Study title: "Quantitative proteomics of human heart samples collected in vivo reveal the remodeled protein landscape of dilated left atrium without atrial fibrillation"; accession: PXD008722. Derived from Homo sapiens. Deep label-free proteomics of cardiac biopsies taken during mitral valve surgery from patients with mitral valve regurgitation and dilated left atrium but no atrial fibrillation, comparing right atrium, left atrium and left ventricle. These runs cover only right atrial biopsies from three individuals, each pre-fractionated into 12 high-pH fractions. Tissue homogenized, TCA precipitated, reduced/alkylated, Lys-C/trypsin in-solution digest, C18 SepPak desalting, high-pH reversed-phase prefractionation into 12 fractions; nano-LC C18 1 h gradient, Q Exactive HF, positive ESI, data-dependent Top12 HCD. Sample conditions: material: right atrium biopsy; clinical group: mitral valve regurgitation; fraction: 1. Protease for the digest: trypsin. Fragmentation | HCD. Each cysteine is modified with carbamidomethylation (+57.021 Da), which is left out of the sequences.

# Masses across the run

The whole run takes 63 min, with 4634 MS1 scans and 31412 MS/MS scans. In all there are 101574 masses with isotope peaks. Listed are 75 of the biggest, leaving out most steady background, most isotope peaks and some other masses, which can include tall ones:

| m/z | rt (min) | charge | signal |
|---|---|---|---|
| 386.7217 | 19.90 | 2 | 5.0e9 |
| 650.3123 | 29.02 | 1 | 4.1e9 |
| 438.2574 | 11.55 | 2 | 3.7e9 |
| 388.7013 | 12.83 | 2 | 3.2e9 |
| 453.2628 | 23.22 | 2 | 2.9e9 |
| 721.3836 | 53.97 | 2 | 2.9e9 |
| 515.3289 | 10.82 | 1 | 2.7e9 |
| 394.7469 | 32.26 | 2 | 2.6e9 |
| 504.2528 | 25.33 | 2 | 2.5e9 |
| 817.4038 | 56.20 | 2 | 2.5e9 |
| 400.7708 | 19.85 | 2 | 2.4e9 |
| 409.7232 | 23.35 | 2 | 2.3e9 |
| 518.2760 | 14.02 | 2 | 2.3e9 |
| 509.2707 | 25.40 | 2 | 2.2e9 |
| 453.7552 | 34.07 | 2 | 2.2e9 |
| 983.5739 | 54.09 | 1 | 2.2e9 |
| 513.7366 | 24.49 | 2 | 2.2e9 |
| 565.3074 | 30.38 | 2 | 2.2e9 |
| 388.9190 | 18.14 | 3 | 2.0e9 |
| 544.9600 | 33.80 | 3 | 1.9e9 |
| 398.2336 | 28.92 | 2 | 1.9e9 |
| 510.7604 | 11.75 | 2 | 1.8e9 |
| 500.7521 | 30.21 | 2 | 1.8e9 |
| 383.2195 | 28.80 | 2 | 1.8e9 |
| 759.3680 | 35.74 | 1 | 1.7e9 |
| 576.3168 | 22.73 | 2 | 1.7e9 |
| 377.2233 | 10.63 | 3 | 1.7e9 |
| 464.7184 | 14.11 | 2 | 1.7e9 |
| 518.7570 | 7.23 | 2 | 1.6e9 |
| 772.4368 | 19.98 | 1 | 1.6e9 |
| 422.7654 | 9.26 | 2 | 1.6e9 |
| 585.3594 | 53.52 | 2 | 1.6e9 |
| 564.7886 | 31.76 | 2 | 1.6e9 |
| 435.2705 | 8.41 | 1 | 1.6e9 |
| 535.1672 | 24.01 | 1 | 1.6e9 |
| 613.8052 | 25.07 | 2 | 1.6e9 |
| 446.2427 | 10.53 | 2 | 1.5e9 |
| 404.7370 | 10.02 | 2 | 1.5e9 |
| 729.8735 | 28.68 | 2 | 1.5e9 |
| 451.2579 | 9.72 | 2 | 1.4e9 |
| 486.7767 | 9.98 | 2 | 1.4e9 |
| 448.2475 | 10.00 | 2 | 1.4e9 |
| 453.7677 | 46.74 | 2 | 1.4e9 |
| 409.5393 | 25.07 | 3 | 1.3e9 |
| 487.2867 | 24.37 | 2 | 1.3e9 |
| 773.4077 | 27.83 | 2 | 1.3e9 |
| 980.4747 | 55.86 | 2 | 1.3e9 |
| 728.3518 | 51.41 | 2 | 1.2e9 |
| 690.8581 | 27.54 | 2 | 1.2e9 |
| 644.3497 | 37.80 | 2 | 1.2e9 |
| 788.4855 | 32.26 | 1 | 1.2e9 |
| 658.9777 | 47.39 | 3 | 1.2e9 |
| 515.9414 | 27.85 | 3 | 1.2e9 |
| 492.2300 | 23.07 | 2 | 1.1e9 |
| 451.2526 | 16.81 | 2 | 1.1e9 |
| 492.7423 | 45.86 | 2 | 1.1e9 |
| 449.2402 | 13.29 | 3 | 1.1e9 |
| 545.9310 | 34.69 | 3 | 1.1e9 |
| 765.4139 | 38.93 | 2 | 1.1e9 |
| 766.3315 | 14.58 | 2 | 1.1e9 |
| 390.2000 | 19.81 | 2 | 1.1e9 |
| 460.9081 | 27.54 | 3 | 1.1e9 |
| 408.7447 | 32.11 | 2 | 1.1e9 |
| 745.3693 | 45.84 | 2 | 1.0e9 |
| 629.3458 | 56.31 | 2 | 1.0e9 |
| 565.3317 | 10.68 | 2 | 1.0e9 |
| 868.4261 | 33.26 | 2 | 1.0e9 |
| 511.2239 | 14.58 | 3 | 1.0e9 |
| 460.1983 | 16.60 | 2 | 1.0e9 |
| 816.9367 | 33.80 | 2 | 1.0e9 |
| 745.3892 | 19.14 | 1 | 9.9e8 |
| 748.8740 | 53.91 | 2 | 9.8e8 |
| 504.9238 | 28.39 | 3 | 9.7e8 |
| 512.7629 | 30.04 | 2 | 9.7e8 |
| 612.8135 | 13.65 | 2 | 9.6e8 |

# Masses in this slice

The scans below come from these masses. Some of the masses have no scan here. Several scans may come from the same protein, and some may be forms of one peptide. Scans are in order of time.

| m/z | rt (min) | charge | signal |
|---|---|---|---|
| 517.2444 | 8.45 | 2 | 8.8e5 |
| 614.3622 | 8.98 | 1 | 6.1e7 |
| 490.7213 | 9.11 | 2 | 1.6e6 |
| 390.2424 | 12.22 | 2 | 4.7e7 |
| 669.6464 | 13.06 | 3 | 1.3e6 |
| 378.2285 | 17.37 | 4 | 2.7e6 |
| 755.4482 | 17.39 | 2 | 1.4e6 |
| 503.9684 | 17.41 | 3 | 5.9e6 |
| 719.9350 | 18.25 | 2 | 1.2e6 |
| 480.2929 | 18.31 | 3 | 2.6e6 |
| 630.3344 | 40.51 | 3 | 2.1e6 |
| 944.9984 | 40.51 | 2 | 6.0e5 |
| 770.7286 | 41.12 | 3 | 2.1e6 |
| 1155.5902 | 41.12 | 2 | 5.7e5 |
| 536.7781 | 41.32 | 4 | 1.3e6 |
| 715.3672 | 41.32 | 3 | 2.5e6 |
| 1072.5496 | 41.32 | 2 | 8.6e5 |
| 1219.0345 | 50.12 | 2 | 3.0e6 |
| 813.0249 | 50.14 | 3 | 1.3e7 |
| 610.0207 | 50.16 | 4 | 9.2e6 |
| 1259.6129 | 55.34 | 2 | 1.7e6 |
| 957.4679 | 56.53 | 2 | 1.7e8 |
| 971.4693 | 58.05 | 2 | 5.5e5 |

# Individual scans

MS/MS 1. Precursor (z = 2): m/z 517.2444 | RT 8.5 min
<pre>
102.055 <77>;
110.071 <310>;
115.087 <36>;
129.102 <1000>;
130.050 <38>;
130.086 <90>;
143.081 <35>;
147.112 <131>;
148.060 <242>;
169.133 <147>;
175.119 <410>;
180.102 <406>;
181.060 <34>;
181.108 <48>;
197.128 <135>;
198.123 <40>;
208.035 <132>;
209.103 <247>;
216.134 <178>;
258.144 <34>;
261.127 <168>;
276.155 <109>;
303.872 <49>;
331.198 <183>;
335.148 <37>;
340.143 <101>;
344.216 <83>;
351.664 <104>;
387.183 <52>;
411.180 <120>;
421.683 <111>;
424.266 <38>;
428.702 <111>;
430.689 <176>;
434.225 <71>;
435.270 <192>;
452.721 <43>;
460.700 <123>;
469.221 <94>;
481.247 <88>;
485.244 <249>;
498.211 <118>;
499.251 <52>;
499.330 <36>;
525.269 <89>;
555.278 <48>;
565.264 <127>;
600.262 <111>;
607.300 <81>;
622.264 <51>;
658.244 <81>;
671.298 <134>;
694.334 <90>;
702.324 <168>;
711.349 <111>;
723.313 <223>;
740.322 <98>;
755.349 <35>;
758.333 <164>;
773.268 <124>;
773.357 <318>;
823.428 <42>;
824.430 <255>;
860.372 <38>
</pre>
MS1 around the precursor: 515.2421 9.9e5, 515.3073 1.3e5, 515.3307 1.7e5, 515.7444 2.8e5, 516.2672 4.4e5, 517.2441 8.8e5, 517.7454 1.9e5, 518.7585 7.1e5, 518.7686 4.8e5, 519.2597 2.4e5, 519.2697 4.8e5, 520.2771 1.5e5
Ions assigned:
E immonium 102.06
H immonium 110.07
y1-H2O 130.05
y1 148.06
b2-CH4SO 197.13
y4-NH3(2+) 209.10
y2-H2O 258.14
b2 261.13
y2 276.16
int(AHM) 340.14
y6(2+) 351.66
y7(2+) 387.18
int(AHMA) 411.18
y8-CH4SO(2+) 428.70
y4 434.23
y8(2+) 460.70
b4 469.22
precursor-CH4SO(2+) 485.24
y5 565.26
b5 600.26
b6-CH4SO 607.30
b6 671.30
b7-CH4SO 694.33
y6 702.32
b7-H2O 740.32
y7-H2O 755.35
b7 758.33
y7 773.36
Likeliest peptide: LM(+15.99)AHMASKE
Certainty: 0.99
Protein: Glyceraldehyde-3-phosphate dehydrogenase (GAPDH, P04406)

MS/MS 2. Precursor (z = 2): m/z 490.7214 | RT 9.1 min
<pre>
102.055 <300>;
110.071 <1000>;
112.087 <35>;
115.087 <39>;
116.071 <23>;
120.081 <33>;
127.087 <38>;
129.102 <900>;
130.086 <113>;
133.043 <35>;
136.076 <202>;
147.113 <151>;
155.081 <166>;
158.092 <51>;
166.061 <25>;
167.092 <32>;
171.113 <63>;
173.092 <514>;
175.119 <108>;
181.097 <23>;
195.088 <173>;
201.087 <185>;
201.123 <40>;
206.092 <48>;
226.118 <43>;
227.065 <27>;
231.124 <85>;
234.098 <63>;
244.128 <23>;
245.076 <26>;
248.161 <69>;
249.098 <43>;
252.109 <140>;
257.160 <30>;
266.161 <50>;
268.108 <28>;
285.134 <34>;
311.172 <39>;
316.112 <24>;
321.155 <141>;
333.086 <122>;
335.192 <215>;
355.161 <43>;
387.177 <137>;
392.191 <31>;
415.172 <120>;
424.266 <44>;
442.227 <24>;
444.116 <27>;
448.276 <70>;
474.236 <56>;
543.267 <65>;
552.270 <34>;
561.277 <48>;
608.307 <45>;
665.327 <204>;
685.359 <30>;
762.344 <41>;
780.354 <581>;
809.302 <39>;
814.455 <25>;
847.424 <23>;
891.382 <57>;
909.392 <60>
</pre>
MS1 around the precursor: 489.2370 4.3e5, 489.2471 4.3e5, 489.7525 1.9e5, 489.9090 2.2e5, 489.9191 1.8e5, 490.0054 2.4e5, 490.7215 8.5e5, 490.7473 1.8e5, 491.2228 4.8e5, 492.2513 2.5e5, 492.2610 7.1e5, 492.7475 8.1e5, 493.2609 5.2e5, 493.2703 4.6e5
Ions assigned:
E immonium 102.06
y1-H2O 129.10
y1-NH3 130.09
C(cam) immonium 133.04
y1 147.11
a2 173.09
b2 201.09
y2 248.16
b3 316.11
int(DGC) 333.09
y3 335.19
y4 448.28
y5 608.31
y6 665.33
y7-H2O 762.34
y7 780.35
y8-H2O 891.38
y8 909.39
Likeliest peptide: AEDGCISTK
Certainty: 0.99
Protein: Troponin C, slow skeletal and cardiac muscles (TNNC1, P63316)

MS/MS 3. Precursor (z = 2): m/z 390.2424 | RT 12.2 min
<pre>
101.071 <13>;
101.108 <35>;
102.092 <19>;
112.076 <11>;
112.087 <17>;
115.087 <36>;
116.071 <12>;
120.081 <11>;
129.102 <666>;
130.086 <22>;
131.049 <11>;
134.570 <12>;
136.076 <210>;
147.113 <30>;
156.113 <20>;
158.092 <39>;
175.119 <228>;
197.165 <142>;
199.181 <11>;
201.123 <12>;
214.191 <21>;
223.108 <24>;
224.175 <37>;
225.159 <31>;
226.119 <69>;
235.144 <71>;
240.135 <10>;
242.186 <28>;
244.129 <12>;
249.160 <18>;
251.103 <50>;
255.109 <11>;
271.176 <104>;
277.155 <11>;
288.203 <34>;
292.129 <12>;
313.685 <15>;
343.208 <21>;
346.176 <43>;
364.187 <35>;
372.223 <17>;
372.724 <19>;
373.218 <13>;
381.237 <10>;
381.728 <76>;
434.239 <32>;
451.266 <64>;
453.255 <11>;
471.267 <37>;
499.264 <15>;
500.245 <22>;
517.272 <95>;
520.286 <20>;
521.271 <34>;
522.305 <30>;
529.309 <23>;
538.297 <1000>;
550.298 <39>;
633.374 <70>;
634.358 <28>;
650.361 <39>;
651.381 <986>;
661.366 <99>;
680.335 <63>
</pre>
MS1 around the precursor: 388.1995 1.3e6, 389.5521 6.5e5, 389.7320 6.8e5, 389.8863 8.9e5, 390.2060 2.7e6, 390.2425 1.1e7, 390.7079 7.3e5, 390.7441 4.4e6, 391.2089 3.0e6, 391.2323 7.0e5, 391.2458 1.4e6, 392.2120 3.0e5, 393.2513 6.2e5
Ions assigned: no ion series assigned
Likeliest peptide: unassigned

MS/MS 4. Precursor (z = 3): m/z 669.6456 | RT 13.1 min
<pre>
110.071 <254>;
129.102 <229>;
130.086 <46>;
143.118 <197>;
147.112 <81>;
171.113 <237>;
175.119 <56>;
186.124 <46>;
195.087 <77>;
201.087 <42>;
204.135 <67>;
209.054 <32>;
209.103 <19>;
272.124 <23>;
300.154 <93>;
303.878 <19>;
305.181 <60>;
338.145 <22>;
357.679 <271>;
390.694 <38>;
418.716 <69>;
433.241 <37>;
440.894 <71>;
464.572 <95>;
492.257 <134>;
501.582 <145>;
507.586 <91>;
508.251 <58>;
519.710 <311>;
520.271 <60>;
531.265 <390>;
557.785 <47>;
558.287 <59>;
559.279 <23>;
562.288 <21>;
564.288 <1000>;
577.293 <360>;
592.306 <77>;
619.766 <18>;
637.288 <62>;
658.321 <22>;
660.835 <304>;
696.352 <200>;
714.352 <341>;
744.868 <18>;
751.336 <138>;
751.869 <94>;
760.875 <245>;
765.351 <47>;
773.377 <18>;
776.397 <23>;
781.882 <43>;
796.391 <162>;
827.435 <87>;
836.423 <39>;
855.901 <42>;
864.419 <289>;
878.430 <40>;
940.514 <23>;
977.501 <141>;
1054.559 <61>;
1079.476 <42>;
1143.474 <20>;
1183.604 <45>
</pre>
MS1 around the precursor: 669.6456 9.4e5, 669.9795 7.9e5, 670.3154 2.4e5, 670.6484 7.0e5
Ions assigned: no ion series assigned
Likeliest peptide: unidentified

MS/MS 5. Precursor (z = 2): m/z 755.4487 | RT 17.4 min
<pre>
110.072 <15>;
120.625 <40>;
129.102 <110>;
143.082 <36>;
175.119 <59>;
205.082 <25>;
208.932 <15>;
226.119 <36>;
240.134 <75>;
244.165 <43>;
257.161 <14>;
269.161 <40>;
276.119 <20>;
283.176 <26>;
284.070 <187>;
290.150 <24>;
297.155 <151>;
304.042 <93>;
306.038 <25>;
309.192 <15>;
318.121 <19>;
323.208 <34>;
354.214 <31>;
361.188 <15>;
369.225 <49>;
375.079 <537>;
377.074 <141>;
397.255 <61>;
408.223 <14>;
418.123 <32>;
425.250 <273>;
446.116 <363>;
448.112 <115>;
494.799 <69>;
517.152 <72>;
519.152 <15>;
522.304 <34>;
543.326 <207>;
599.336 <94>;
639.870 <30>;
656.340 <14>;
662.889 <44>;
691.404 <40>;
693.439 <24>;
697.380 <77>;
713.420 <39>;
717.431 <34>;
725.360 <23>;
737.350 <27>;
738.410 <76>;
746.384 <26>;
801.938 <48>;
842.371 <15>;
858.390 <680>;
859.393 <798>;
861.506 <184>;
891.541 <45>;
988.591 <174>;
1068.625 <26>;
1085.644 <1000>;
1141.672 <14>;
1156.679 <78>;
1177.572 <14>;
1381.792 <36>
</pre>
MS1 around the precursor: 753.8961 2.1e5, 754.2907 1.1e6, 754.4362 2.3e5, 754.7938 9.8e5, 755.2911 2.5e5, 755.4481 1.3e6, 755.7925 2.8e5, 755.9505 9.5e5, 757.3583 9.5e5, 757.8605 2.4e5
Ions assigned:
y1 175.12
int(GPA) 226.12
int(PAA) 240.13
b3 283.18
int(GPAA) 297.16
int(KPP) 323.21
b4 354.21
y3 369.23
a5 397.26
b5-NH3 408.22
b5 425.25
y9(2+) 494.80
b6 522.30
y10(2+) 543.33
y13(2+) 662.89
y14(2+) 691.40
y6 693.44
y8 891.54
y9 988.59
y10-NH3 1068.63
y10 1085.64
b12 1141.67
y11 1156.68
y14 1381.79
Likeliest peptide: KGPAAPPPTPVKPPR
Certainty: 0.99
Protein: Caveolae-associated protein 3 (CAVIN3, Q969G5)

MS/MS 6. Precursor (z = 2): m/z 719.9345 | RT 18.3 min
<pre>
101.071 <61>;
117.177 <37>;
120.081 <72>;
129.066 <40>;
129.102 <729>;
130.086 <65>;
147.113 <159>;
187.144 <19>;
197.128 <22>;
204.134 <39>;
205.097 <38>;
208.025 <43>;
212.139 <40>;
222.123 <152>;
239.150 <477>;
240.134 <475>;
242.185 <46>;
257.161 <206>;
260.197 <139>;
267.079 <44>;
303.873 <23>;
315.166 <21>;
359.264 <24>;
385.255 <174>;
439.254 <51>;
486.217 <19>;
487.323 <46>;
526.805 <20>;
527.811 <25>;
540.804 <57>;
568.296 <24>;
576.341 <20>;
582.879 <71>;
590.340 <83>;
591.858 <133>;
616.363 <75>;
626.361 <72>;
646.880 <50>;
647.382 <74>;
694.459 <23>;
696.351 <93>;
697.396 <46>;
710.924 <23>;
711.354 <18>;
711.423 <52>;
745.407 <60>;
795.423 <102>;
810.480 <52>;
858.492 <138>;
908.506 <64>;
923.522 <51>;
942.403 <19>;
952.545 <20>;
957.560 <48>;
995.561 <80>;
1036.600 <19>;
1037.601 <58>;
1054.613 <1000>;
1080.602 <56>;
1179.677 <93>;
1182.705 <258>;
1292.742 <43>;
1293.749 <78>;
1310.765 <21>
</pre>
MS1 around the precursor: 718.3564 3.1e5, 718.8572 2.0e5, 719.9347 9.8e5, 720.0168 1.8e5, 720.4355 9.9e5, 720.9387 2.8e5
Ions assigned:
Q immonium 101.07
y1-H2O 129.10
y1-NH3 130.09
y1 147.11
int(PV) 197.13
b2-H2O 239.15
b2-NH3 240.13
y2-H2O 242.19
b2 257.16
y2 260.20
y3 359.26
b3 385.26
int(PVLE) 439.25
int(EEQV) 486.22
y4 487.32
y9(2+) 527.81
b9(2+) 540.80
int(PVLEE) 568.30
b10(2+) 590.34
y10(2+) 591.86
y5 616.36
b11(2+) 646.88
b11(2+) isotope 647.38
b6 694.46
int(PVLEEQ) 696.35
precursor-H2O(2+) 710.92
precursor-NH3(2+) 711.42
y6 745.41
y7 858.49
b8 952.55
y8 957.56
y9-H2O 1036.60
y9 1054.61
b9 1080.60
b10 1179.68
y10 1182.71
y11-NH3 1293.75
y11 1310.77
Likeliest peptide: KQKPVLEEQVIK
Certainty: 0.99
Protein: Kinectin (KTN1, Q86UP2)

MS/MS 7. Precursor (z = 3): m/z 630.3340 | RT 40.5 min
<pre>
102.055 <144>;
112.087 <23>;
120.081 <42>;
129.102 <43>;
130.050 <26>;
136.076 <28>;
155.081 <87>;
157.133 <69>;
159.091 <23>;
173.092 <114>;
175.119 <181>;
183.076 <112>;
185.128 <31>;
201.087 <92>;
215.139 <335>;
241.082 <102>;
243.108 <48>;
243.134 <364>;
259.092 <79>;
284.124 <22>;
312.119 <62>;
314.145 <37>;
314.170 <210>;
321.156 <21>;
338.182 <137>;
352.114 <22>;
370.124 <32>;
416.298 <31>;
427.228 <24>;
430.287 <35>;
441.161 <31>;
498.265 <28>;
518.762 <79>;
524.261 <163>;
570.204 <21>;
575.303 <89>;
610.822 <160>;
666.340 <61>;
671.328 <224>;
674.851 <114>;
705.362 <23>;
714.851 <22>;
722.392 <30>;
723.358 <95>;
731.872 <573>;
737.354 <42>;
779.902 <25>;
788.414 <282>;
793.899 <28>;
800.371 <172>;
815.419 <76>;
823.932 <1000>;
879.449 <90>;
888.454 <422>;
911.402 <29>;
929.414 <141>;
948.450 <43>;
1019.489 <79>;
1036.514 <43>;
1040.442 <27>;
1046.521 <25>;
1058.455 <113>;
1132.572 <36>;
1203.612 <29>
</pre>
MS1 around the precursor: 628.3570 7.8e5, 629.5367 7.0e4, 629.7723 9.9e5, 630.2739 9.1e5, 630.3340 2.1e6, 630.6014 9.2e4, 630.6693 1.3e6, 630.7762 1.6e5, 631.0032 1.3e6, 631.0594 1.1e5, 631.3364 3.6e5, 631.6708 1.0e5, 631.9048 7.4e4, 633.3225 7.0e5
Ions assigned:
E immonium 102.06
R-NH3 immonium 112.09
Y immonium 136.08
int(AI-CO) 157.13
y1 175.12
int(AI) 185.13
a2 215.14
int(NQ) 243.11
b2 243.13
int(NQA) 314.15
b3 314.17
int(AINQ) 427.23
y3 430.29
y8(2+) 518.76
y9(2+) 575.30
y10(2+) 610.82
y11-NH3(2+) 666.34
y11(2+) 674.85
y5-NH3 705.36
y5 722.39
y12(2+) 731.87
y13-NH3(2+) 779.90
y13(2+) 788.41
y14-NH3(2+) 815.42
y14(2+) 823.93
y15-H2O(2+) 879.45
y15(2+) 888.45
y7-NH3 948.45
y8-NH3 1019.49
y8 1036.51
y9-NH3 1132.57
y10-NH3 1203.61
Likeliest peptide: IEAINQAIANEYEVRR
Certainty: 0.99
Protein: Protein FAM98A (FAM98A, Q8NCA5)
Probable second peptide in the scan: EAEEEFWYR (2+), giving b2 201.09, y2 338.18, y3 524.26, y4 671.33, y5 800.37, y6 929.41, y7 1058.46

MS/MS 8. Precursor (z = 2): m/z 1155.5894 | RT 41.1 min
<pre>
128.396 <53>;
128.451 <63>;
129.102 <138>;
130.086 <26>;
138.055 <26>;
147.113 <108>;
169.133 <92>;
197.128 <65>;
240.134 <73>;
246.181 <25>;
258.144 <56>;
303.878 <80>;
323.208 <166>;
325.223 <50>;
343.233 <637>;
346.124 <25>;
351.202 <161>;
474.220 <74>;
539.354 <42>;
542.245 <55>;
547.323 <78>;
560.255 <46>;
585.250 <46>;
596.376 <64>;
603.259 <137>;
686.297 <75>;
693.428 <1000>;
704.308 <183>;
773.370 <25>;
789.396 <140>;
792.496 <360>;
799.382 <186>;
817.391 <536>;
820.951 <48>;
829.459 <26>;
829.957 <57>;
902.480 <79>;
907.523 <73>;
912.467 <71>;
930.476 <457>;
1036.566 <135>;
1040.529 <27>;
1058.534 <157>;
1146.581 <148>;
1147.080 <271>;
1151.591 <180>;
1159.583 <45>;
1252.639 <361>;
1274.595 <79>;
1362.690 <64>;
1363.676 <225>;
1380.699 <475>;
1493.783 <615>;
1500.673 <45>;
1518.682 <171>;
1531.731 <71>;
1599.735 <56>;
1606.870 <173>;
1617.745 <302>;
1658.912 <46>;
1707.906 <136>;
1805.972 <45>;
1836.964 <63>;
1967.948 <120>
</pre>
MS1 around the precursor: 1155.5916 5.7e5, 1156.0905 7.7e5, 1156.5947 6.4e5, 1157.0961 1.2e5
Ions assigned:
y1-H2O 129.10
y1-NH3 130.09
y1 147.11
int(VP-CO) 169.13
int(VP) 197.13
b2-H2O 240.13
y2 246.18
b2 258.14
y3-H2O 325.22
y3 343.23
int(ESE) 346.12
int(VPGP) 351.20
b4 474.22
y5 539.35
int(PGPVPV) 547.32
b5-H2O 585.25
y6 596.38
b5 603.26
b6-H2O 686.30
y7 693.43
b6 704.31
a7 789.40
y8 792.50
b7-H2O 799.38
b7 817.39
a8 902.48
y9 907.52
b8-H2O 912.47
b8 930.48
y10 1036.57
b9-H2O 1040.53
b9 1058.53
precursor-H2O(2+) 1146.58
precursor-NH3(2+) 1147.08
y11 1151.59
b10 1159.58
y12 1252.64
y13-H2O 1362.69
y13-NH3 1363.68
y13 1380.70
y14 1493.78
b13-H2O 1500.67
b13 1518.68
b14-H2O 1599.74
y15 1606.87
b14 1617.75
y16 1707.91
y17 1836.96
b18 1967.95
Likeliest peptide: KESEETIIQTDEDVPGPVPVK
Certainty: 0.99
Protein: Receptor-type tyrosine-protein phosphatase kappa (PTPRK, Q15262)

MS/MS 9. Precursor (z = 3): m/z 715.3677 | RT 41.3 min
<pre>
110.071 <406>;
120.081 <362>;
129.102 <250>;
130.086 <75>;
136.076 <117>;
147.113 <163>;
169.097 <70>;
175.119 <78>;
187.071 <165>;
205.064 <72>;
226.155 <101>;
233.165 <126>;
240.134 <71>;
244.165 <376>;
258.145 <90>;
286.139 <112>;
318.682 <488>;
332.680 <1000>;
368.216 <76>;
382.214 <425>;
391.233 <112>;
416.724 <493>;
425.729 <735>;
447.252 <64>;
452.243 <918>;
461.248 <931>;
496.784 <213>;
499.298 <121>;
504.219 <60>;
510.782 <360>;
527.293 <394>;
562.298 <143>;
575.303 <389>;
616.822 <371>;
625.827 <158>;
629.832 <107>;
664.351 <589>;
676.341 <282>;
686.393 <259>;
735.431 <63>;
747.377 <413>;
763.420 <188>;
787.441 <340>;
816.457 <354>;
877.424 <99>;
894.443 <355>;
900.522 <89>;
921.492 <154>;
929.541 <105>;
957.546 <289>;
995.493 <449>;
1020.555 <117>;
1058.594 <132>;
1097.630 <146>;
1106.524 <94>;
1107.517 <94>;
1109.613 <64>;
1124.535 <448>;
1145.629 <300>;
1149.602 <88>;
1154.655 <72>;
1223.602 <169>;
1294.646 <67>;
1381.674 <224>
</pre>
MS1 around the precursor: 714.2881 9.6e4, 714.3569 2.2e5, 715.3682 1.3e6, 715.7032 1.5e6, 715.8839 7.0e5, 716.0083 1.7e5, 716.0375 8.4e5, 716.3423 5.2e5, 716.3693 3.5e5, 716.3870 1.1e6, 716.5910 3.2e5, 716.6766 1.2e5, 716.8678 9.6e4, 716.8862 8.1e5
Ions assigned:
H immonium 110.07
F immonium 120.08
y1-H2O 129.10
y1-NH3 130.09
y1 147.11
y2-H2O 226.16
int(VSA-H2O) 240.13
y2 244.17
int(VSA) 258.15
b5(2+) 332.68
b6(2+) 382.21
y3 391.23
b7-H2O(2+) 416.72
b7(2+) 425.73
b8-H2O(2+) 452.24
b8(2+) 461.25
a4 499.30
b9(2+) 510.78
b4 527.29
y5 562.30
b10(2+) 575.30
b11-H2O(2+) 616.82
b11(2+) 625.83
b5 664.35
y6 676.34
y7 747.38
b6 763.42
y8 894.44
b8 921.49
y9 995.49
b9 1020.56
y10-H2O 1106.52
y10-NH3 1107.52
y10 1124.54
b10 1149.60
y11 1223.60
y12 1294.65
y13 1381.67
Likeliest peptide: REQLHVSAVETFANGNFPK
Certainty: 0.99
Protein: Tetratricopeptide repeat protein 38 (TTC38, Q5R3I4)
Probable second peptide in the scan: DAVSTGLTGAVNVAR (2+), giving y1 175.12, b2 187.07, b3 286.14, y7 686.39, y8 787.44, y9 900.52, y10 957.55, y11 1058.59, y12 1145.63

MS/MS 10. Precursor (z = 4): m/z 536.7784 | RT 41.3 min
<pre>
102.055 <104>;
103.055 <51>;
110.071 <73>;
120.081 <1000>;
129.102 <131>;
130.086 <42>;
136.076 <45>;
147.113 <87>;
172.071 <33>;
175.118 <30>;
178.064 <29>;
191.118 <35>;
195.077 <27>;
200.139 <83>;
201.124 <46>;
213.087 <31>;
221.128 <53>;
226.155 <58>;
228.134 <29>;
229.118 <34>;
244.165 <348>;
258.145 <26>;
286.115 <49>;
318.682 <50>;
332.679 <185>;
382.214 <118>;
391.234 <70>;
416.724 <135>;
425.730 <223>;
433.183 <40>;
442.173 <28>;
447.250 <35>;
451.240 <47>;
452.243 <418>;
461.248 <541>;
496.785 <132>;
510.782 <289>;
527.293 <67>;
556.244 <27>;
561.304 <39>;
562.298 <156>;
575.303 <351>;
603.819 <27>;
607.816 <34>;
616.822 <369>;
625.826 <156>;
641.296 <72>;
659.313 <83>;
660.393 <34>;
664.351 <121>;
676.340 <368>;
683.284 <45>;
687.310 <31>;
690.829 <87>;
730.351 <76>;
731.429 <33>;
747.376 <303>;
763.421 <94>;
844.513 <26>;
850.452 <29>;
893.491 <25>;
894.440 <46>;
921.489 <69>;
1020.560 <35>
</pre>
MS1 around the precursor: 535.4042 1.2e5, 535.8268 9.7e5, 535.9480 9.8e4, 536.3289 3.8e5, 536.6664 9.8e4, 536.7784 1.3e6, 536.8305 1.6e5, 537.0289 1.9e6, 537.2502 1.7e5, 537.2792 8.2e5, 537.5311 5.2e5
The same neutral mass as scan 9, at another charge and at about the same time. The peaks in common include scan 9's b11(2+), y1, y2, y3, y5, y6, y7 and y8.
Ions assigned:
E immonium 102.06
H immonium 110.07
F immonium 120.08
y1-H2O 129.10
y1-NH3 130.09
y1 147.11
int(NG) 172.07
int(VE-CO) 201.12
y2-H2O 226.16
int(VE) 229.12
y2 244.17
int(VSA) 258.15
int(NGN) 286.12
b5(2+) 332.68
b6(2+) 382.21
y3 391.23
b7-H2O(2+) 416.72
b7(2+) 425.73
int(NGNF) 433.18
b8-H2O(2+) 452.24
b8(2+) 461.25
b9(2+) 510.78
b4 527.29
y5 562.30
b10(2+) 575.30
b11-H2O(2+) 616.82
b11(2+) 625.83
y6-NH3 659.31
b5 664.35
y6 676.34
y7-NH3 730.35
y7 747.38
b6 763.42
b7 850.45
a8 893.49
y8 894.44
b8 921.49
b9 1020.56
Likeliest peptide: REQLHVSAVETFANGNFPK
Certainty: 0.99
Protein: Tetratricopeptide repeat protein 38 (TTC38, Q5R3I4)

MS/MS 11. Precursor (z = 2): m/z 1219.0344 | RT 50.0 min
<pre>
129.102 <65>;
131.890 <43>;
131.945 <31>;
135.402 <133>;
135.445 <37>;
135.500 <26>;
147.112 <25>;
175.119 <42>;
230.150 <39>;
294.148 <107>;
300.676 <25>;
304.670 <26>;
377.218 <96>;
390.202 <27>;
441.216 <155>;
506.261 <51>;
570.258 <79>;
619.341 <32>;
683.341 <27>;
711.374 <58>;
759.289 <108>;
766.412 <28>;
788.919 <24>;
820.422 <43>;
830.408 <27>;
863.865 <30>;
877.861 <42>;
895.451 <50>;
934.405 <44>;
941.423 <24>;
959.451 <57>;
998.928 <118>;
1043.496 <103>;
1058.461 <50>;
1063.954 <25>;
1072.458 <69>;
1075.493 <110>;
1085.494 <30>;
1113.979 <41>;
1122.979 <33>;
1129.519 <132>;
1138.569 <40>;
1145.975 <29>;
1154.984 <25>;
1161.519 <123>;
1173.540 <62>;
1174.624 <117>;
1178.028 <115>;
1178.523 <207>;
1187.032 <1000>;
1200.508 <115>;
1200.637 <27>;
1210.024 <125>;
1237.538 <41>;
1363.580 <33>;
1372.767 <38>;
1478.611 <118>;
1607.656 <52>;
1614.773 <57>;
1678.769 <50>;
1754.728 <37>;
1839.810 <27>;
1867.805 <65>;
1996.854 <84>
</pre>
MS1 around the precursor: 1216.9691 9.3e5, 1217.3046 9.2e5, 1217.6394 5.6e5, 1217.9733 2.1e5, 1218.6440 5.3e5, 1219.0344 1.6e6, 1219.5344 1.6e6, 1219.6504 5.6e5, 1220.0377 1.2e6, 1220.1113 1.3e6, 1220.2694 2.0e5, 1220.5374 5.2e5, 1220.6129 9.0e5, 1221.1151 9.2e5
Ions assigned:
y1-H2O 129.10
y1 147.11
y2-CH4SO 230.15
y2 294.15
y3-CH4SO 377.22
int(EFL) 390.20
y3 441.22
y4-CH4SO 506.26
y4 570.26
y5-CH4SO 619.34
y5 683.34
b7 759.29
y6-CH4SO 766.41
y6 830.41
b15(2+) 877.86
y7-CH4SO 895.45
b16(2+) 934.41
y7 959.45
b17(2+) 998.93
y17-CH4SO(2+) 1043.50
b18-NH3(2+) 1063.95
b18(2+) 1072.46
y17(2+) 1075.49
b10 1085.49
y19-CH4SO(2+) 1129.52
b19(2+) 1145.98
y19(2+) 1161.52
y9-CH4SO 1173.54
precursor-CH4SO(2+) 1187.03
b11 1200.51
precursor-H2O(2+) 1210.02
y9 1237.54
b12 1363.58
b13 1478.61
b14 1607.66
y13-CH4SO 1614.77
y13 1678.77
b15 1754.73
a16 1839.81
b16 1867.81
b17 1996.85
Likeliest peptide: DGDKNNDGRIDYDEFLEFM(+15.99)K
Certainty: 0.99
Protein: Troponin C, slow skeletal and cardiac muscles (TNNC1, P63316)

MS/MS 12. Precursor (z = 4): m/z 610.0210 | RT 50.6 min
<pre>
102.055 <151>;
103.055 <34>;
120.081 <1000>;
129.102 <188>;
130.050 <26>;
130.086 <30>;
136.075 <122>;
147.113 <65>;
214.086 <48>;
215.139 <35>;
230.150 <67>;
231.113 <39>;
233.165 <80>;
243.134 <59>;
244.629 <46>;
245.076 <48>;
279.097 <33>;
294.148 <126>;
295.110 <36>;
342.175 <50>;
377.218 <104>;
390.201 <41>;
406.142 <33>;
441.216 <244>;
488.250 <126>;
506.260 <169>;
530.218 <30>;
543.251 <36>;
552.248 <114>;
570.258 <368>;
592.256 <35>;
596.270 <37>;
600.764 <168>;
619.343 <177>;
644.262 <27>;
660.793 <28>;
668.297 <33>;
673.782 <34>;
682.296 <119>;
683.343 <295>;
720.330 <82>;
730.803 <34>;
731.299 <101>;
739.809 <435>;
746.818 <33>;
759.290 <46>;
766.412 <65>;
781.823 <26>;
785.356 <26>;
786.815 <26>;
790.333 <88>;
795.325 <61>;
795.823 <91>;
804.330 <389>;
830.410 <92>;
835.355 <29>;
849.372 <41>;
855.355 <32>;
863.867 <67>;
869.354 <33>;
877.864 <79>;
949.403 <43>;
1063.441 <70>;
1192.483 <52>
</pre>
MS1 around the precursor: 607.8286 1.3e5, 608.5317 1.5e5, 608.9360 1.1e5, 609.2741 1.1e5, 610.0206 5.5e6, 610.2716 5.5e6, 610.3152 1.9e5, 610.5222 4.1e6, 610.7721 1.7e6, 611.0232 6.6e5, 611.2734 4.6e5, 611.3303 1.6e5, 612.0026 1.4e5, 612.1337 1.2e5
The same neutral mass as scan 11, at another charge. The peaks in common include that scan's b7, b15(2+), y1, y2, y3, y4, y5 and y6.
Ions assigned:
E immonium 102.06
F immonium 120.08
y1-H2O 129.10
y1-NH3 130.09
Y immonium 136.08
y1 147.11
int(LE-CO) 215.14
y2-CH4SO 230.15
int(LE) 243.13
int(DE) 245.08
int(DY) 279.10
y2 294.15
int(FM(+15.99)) 295.11
y5(2+) 342.18
y3-CH4SO 377.22
int(EFL) 390.20
y3 441.22
y4-CH4SO 506.26
b5 530.22
b10(2+) 543.25
y4-H2O 552.25
y4 570.26
b11-NH3(2+) 592.26
b11(2+) 600.76
y5-CH4SO 619.34
b6 644.26
b12-NH3(2+) 673.78
b12(2+) 682.30
y5 683.34
b13-H2O(2+) 730.80
b13-NH3(2+) 731.30
b13(2+) 739.81
b7 759.29
y6-CH4SO 766.41
b14-H2O(2+) 795.33
b14-NH3(2+) 795.82
b14(2+) 804.33
y6 830.41
b15-NH3(2+) 869.35
b15(2+) 877.86
Likeliest peptide: DGDKNNDGRIDYDEFLEFM(+15.99)K
Certainty: 0.99
Protein: Troponin C, slow skeletal and cardiac muscles (TNNC1, P63316)

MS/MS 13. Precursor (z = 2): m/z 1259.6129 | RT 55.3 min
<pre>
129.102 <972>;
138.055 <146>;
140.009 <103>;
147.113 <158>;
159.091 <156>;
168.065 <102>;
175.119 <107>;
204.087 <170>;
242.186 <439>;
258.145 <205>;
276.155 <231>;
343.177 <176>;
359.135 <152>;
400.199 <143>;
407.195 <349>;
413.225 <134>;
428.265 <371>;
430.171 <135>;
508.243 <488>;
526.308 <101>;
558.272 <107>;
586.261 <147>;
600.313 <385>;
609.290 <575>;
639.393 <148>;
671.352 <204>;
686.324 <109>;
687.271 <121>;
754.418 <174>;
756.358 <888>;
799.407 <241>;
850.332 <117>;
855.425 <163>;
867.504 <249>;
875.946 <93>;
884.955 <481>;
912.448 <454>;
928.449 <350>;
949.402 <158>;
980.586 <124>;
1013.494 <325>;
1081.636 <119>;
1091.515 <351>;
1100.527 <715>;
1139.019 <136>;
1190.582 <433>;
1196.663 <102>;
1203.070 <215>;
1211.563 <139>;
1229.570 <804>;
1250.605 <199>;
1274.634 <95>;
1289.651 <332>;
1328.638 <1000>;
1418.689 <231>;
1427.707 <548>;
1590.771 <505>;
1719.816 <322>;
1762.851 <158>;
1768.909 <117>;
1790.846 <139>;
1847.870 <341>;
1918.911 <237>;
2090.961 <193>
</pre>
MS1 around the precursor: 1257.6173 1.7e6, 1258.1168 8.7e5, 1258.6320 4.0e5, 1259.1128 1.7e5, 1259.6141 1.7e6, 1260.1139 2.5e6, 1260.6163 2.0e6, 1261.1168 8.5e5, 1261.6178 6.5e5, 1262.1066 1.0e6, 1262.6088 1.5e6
Ions assigned:
y1-H2O 129.10
y1 147.11
W immonium 159.09
b2 242.19
y2-H2O 258.15
y2 276.16
int(WGD) 359.14
y3 407.20
b3 428.27
int(WGDA) 430.17
y4 508.24
b5 600.31
y5 609.29
b6 671.35
y6 756.36
b8 799.41
y7 855.43
y8 912.45
b9 928.45
y9 1013.49
b10 1091.52
y10 1100.53
y21(2+) 1139.02
b11 1190.58
y22(2+) 1203.07
y11-H2O 1211.56
y11 1229.57
precursor-H2O(2+) 1250.61
b12 1289.65
y12 1328.64
b13 1418.69
y13 1427.71
y14 1590.77
y15 1719.82
b17 1762.85
y16 1790.85
y17 1847.87
y18 1918.91
y20 2090.96
Likeliest peptide: IKWGDAGAEYVVESTGVFTTMEK
Certainty: 0.99
Protein: Glyceraldehyde-3-phosphate dehydrogenase (GAPDH, P04406)

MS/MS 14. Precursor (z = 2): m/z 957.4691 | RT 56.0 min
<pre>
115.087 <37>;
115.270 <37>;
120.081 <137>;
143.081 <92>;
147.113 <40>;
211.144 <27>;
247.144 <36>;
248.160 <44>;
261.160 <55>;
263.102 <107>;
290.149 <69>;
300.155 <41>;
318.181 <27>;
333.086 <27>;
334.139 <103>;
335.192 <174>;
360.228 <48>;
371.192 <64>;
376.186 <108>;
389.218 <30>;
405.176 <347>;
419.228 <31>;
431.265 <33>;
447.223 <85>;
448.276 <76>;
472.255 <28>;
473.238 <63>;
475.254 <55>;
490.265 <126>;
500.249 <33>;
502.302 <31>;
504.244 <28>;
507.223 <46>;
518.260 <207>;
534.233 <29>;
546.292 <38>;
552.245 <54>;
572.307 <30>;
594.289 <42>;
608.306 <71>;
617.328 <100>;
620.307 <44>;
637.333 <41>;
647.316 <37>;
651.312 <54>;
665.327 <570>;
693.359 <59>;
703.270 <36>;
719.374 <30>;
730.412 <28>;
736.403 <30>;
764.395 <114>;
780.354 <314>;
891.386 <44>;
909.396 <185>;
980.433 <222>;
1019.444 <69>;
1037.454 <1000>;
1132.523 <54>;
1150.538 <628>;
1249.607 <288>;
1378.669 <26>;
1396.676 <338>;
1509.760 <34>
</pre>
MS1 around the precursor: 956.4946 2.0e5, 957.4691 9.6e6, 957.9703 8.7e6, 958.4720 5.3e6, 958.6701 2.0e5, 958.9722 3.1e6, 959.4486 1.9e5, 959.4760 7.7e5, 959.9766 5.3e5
Compared with scan 2, the neutral mass is about 933.50 Da heavier. Recurring here: that scan's y1, y2, y3, y4, y5, y7 and y8. Moved by the same mass: scan 2's b3 to 1249.61 (b12 here).
Ions assigned:
a2 115.09
F immonium 120.08
b2 143.08
y1 147.11
int(FV) 247.14
y2 248.16
int(IF) 261.16
int(FD) 263.10
b3 290.15
int(DGC) 333.09
int(AFD) 334.14
y3 335.19
int(IFV) 360.23
int(LGAE) 371.19
int(FDI) 376.19
b4 405.18
int(AFDI) 447.22
y4 448.28
int(DIFV) 475.25
a5 490.27
b5-H2O 500.25
b5 518.26
y5 608.31
a6 637.33
b6-H2O 647.32
b6 665.33
a7 736.40
b7 764.40
y7 780.35
y8-H2O 891.39
y8 909.40
y9 980.43
y10-H2O 1019.44
y10 1037.45
y11-H2O 1132.52
y11 1150.54
b12 1249.61
y13-H2O 1378.67
y13 1396.68
y14 1509.76
Likeliest peptide: AAFDIFVLGAEDGCISTK
Certainty: 0.99
Protein: Troponin C, slow skeletal and cardiac muscles (TNNC1, P63316)

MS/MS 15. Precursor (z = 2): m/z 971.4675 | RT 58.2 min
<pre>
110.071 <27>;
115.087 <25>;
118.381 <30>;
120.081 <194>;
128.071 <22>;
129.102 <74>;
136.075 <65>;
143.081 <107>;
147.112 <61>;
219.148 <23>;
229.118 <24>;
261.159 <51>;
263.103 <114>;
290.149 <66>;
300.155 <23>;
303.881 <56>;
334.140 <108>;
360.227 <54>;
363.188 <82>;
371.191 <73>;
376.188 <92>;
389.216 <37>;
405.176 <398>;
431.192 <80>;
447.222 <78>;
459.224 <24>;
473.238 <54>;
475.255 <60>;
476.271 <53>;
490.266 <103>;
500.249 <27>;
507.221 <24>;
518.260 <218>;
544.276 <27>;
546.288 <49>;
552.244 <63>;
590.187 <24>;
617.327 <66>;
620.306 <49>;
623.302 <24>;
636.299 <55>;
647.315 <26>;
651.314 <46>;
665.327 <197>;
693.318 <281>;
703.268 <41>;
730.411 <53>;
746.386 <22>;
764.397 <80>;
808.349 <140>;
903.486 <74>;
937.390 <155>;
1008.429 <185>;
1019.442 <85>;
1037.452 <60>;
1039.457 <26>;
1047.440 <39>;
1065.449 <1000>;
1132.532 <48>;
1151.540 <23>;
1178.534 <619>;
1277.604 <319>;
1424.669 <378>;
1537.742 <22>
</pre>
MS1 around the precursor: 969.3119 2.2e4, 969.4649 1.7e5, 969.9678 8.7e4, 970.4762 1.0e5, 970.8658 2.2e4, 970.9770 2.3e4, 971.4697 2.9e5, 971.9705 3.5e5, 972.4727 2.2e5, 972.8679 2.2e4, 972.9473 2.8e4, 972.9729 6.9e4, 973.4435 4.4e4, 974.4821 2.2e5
Compared with scan 14, this peptide measures about 28.00 Da heavier. Recurring here: scan 14's b2, b3, b4, b5, b6, b7 and y1. Shifted by that mass: that scan's y3 to 363.19, y4 to 476.27, y5 to 636.30, y7 to 808.35, y8 to 937.39.
Ions assigned:
a2 115.09
F immonium 120.08
y1-H2O 129.10
b2 143.08
y1 147.11
int(DI) 229.12
int(IF) 261.16
int(FD) 263.10
b3 290.15
int(AFD) 334.14
int(IFV) 360.23
y3 363.19
int(LGAE) 371.19
int(FDI) 376.19
b4 405.18
int(AFDI) 447.22
int(DIFV) 475.26
y4 476.27
a5 490.27
b5-H2O 500.25
b5 518.26
y5 636.30
b6-H2O 647.32
b6 665.33
y6 693.32
b7-H2O 746.39
b7 764.40
y7 808.35
y8 937.39
y9 1008.43
y10-H2O 1047.44
y10 1065.45
y11 1178.53
y12 1277.60
y13 1424.67
y14 1537.74
Likeliest peptide: AAFDIFVLGAEDGCIS(+27.99)TK
Certainty: 0.55
Lower-ranked matches: AAFDIFVLGAEDGCIST(+27.99)K (0.35)
The site of the modification is ambiguous.
Protein: Troponin C, slow skeletal and cardiac muscles (TNNC1, P63316)

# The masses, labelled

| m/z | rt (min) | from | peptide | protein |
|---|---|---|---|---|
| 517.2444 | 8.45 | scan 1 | LM(+15.99)AHMASKE | GAPDH |
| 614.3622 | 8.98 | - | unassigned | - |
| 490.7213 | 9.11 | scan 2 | AEDGCISTK | TNNC1 |
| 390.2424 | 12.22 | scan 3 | unassigned | - |
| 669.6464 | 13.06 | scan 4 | unassigned | - |
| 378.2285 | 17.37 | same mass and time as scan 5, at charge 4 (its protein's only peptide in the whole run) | KGPAAPPPTPVKPPR | CAVIN3 (rests on one peptide) |
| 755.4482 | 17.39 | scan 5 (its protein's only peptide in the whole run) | KGPAAPPPTPVKPPR | CAVIN3 (rests on one peptide) |
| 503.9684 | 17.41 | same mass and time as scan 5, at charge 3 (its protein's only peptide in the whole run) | KGPAAPPPTPVKPPR | CAVIN3 (rests on one peptide) |
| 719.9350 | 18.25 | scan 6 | KQKPVLEEQVIK | KTN1 |
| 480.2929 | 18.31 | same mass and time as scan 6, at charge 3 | KQKPVLEEQVIK | KTN1 |
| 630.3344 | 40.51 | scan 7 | IEAINQAIANEYEVRR | FAM98A |
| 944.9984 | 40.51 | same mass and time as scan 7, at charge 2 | IEAINQAIANEYEVRR | FAM98A |
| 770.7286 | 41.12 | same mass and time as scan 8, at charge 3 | KESEETIIQTDEDVPGPVPVK | PTPRK |
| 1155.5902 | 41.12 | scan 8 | KESEETIIQTDEDVPGPVPVK | PTPRK |
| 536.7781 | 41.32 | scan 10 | REQLHVSAVETFANGNFPK | TTC38 |
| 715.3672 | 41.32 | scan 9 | REQLHVSAVETFANGNFPK | TTC38 |
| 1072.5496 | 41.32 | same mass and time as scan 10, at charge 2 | REQLHVSAVETFANGNFPK | TTC38 |
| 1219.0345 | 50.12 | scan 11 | DGDKNNDGRIDYDEFLEFM(+15.99)K | TNNC1 |
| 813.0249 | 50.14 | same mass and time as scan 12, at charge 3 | DGDKNNDGRIDYDEFLEFM(+15.99)K | TNNC1 |
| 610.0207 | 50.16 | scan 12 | DGDKNNDGRIDYDEFLEFM(+15.99)K | TNNC1 |
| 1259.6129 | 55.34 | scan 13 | IKWGDAGAEYVVESTGVFTTMEK | GAPDH |
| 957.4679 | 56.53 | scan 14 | AAFDIFVLGAEDGCISTK | TNNC1 |
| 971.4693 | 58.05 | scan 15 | AAFDIFVLGAEDGCIS(+27.99)TK (site uncertain) | TNNC1 |

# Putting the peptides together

- Scans 1 and 13: 2 peptides of Glyceraldehyde-3-phosphate dehydrogenase (GAPDH, P04406). These scans cover residues 85-107 and 327-335 of its 335 residues.
- Scans 2, 11, 12, 14 and 15: 3 peptides of Troponin C, slow skeletal and cardiac muscles (TNNC1, P63316). These scans cover residues 22-39 and 139-158 of its 161 residues.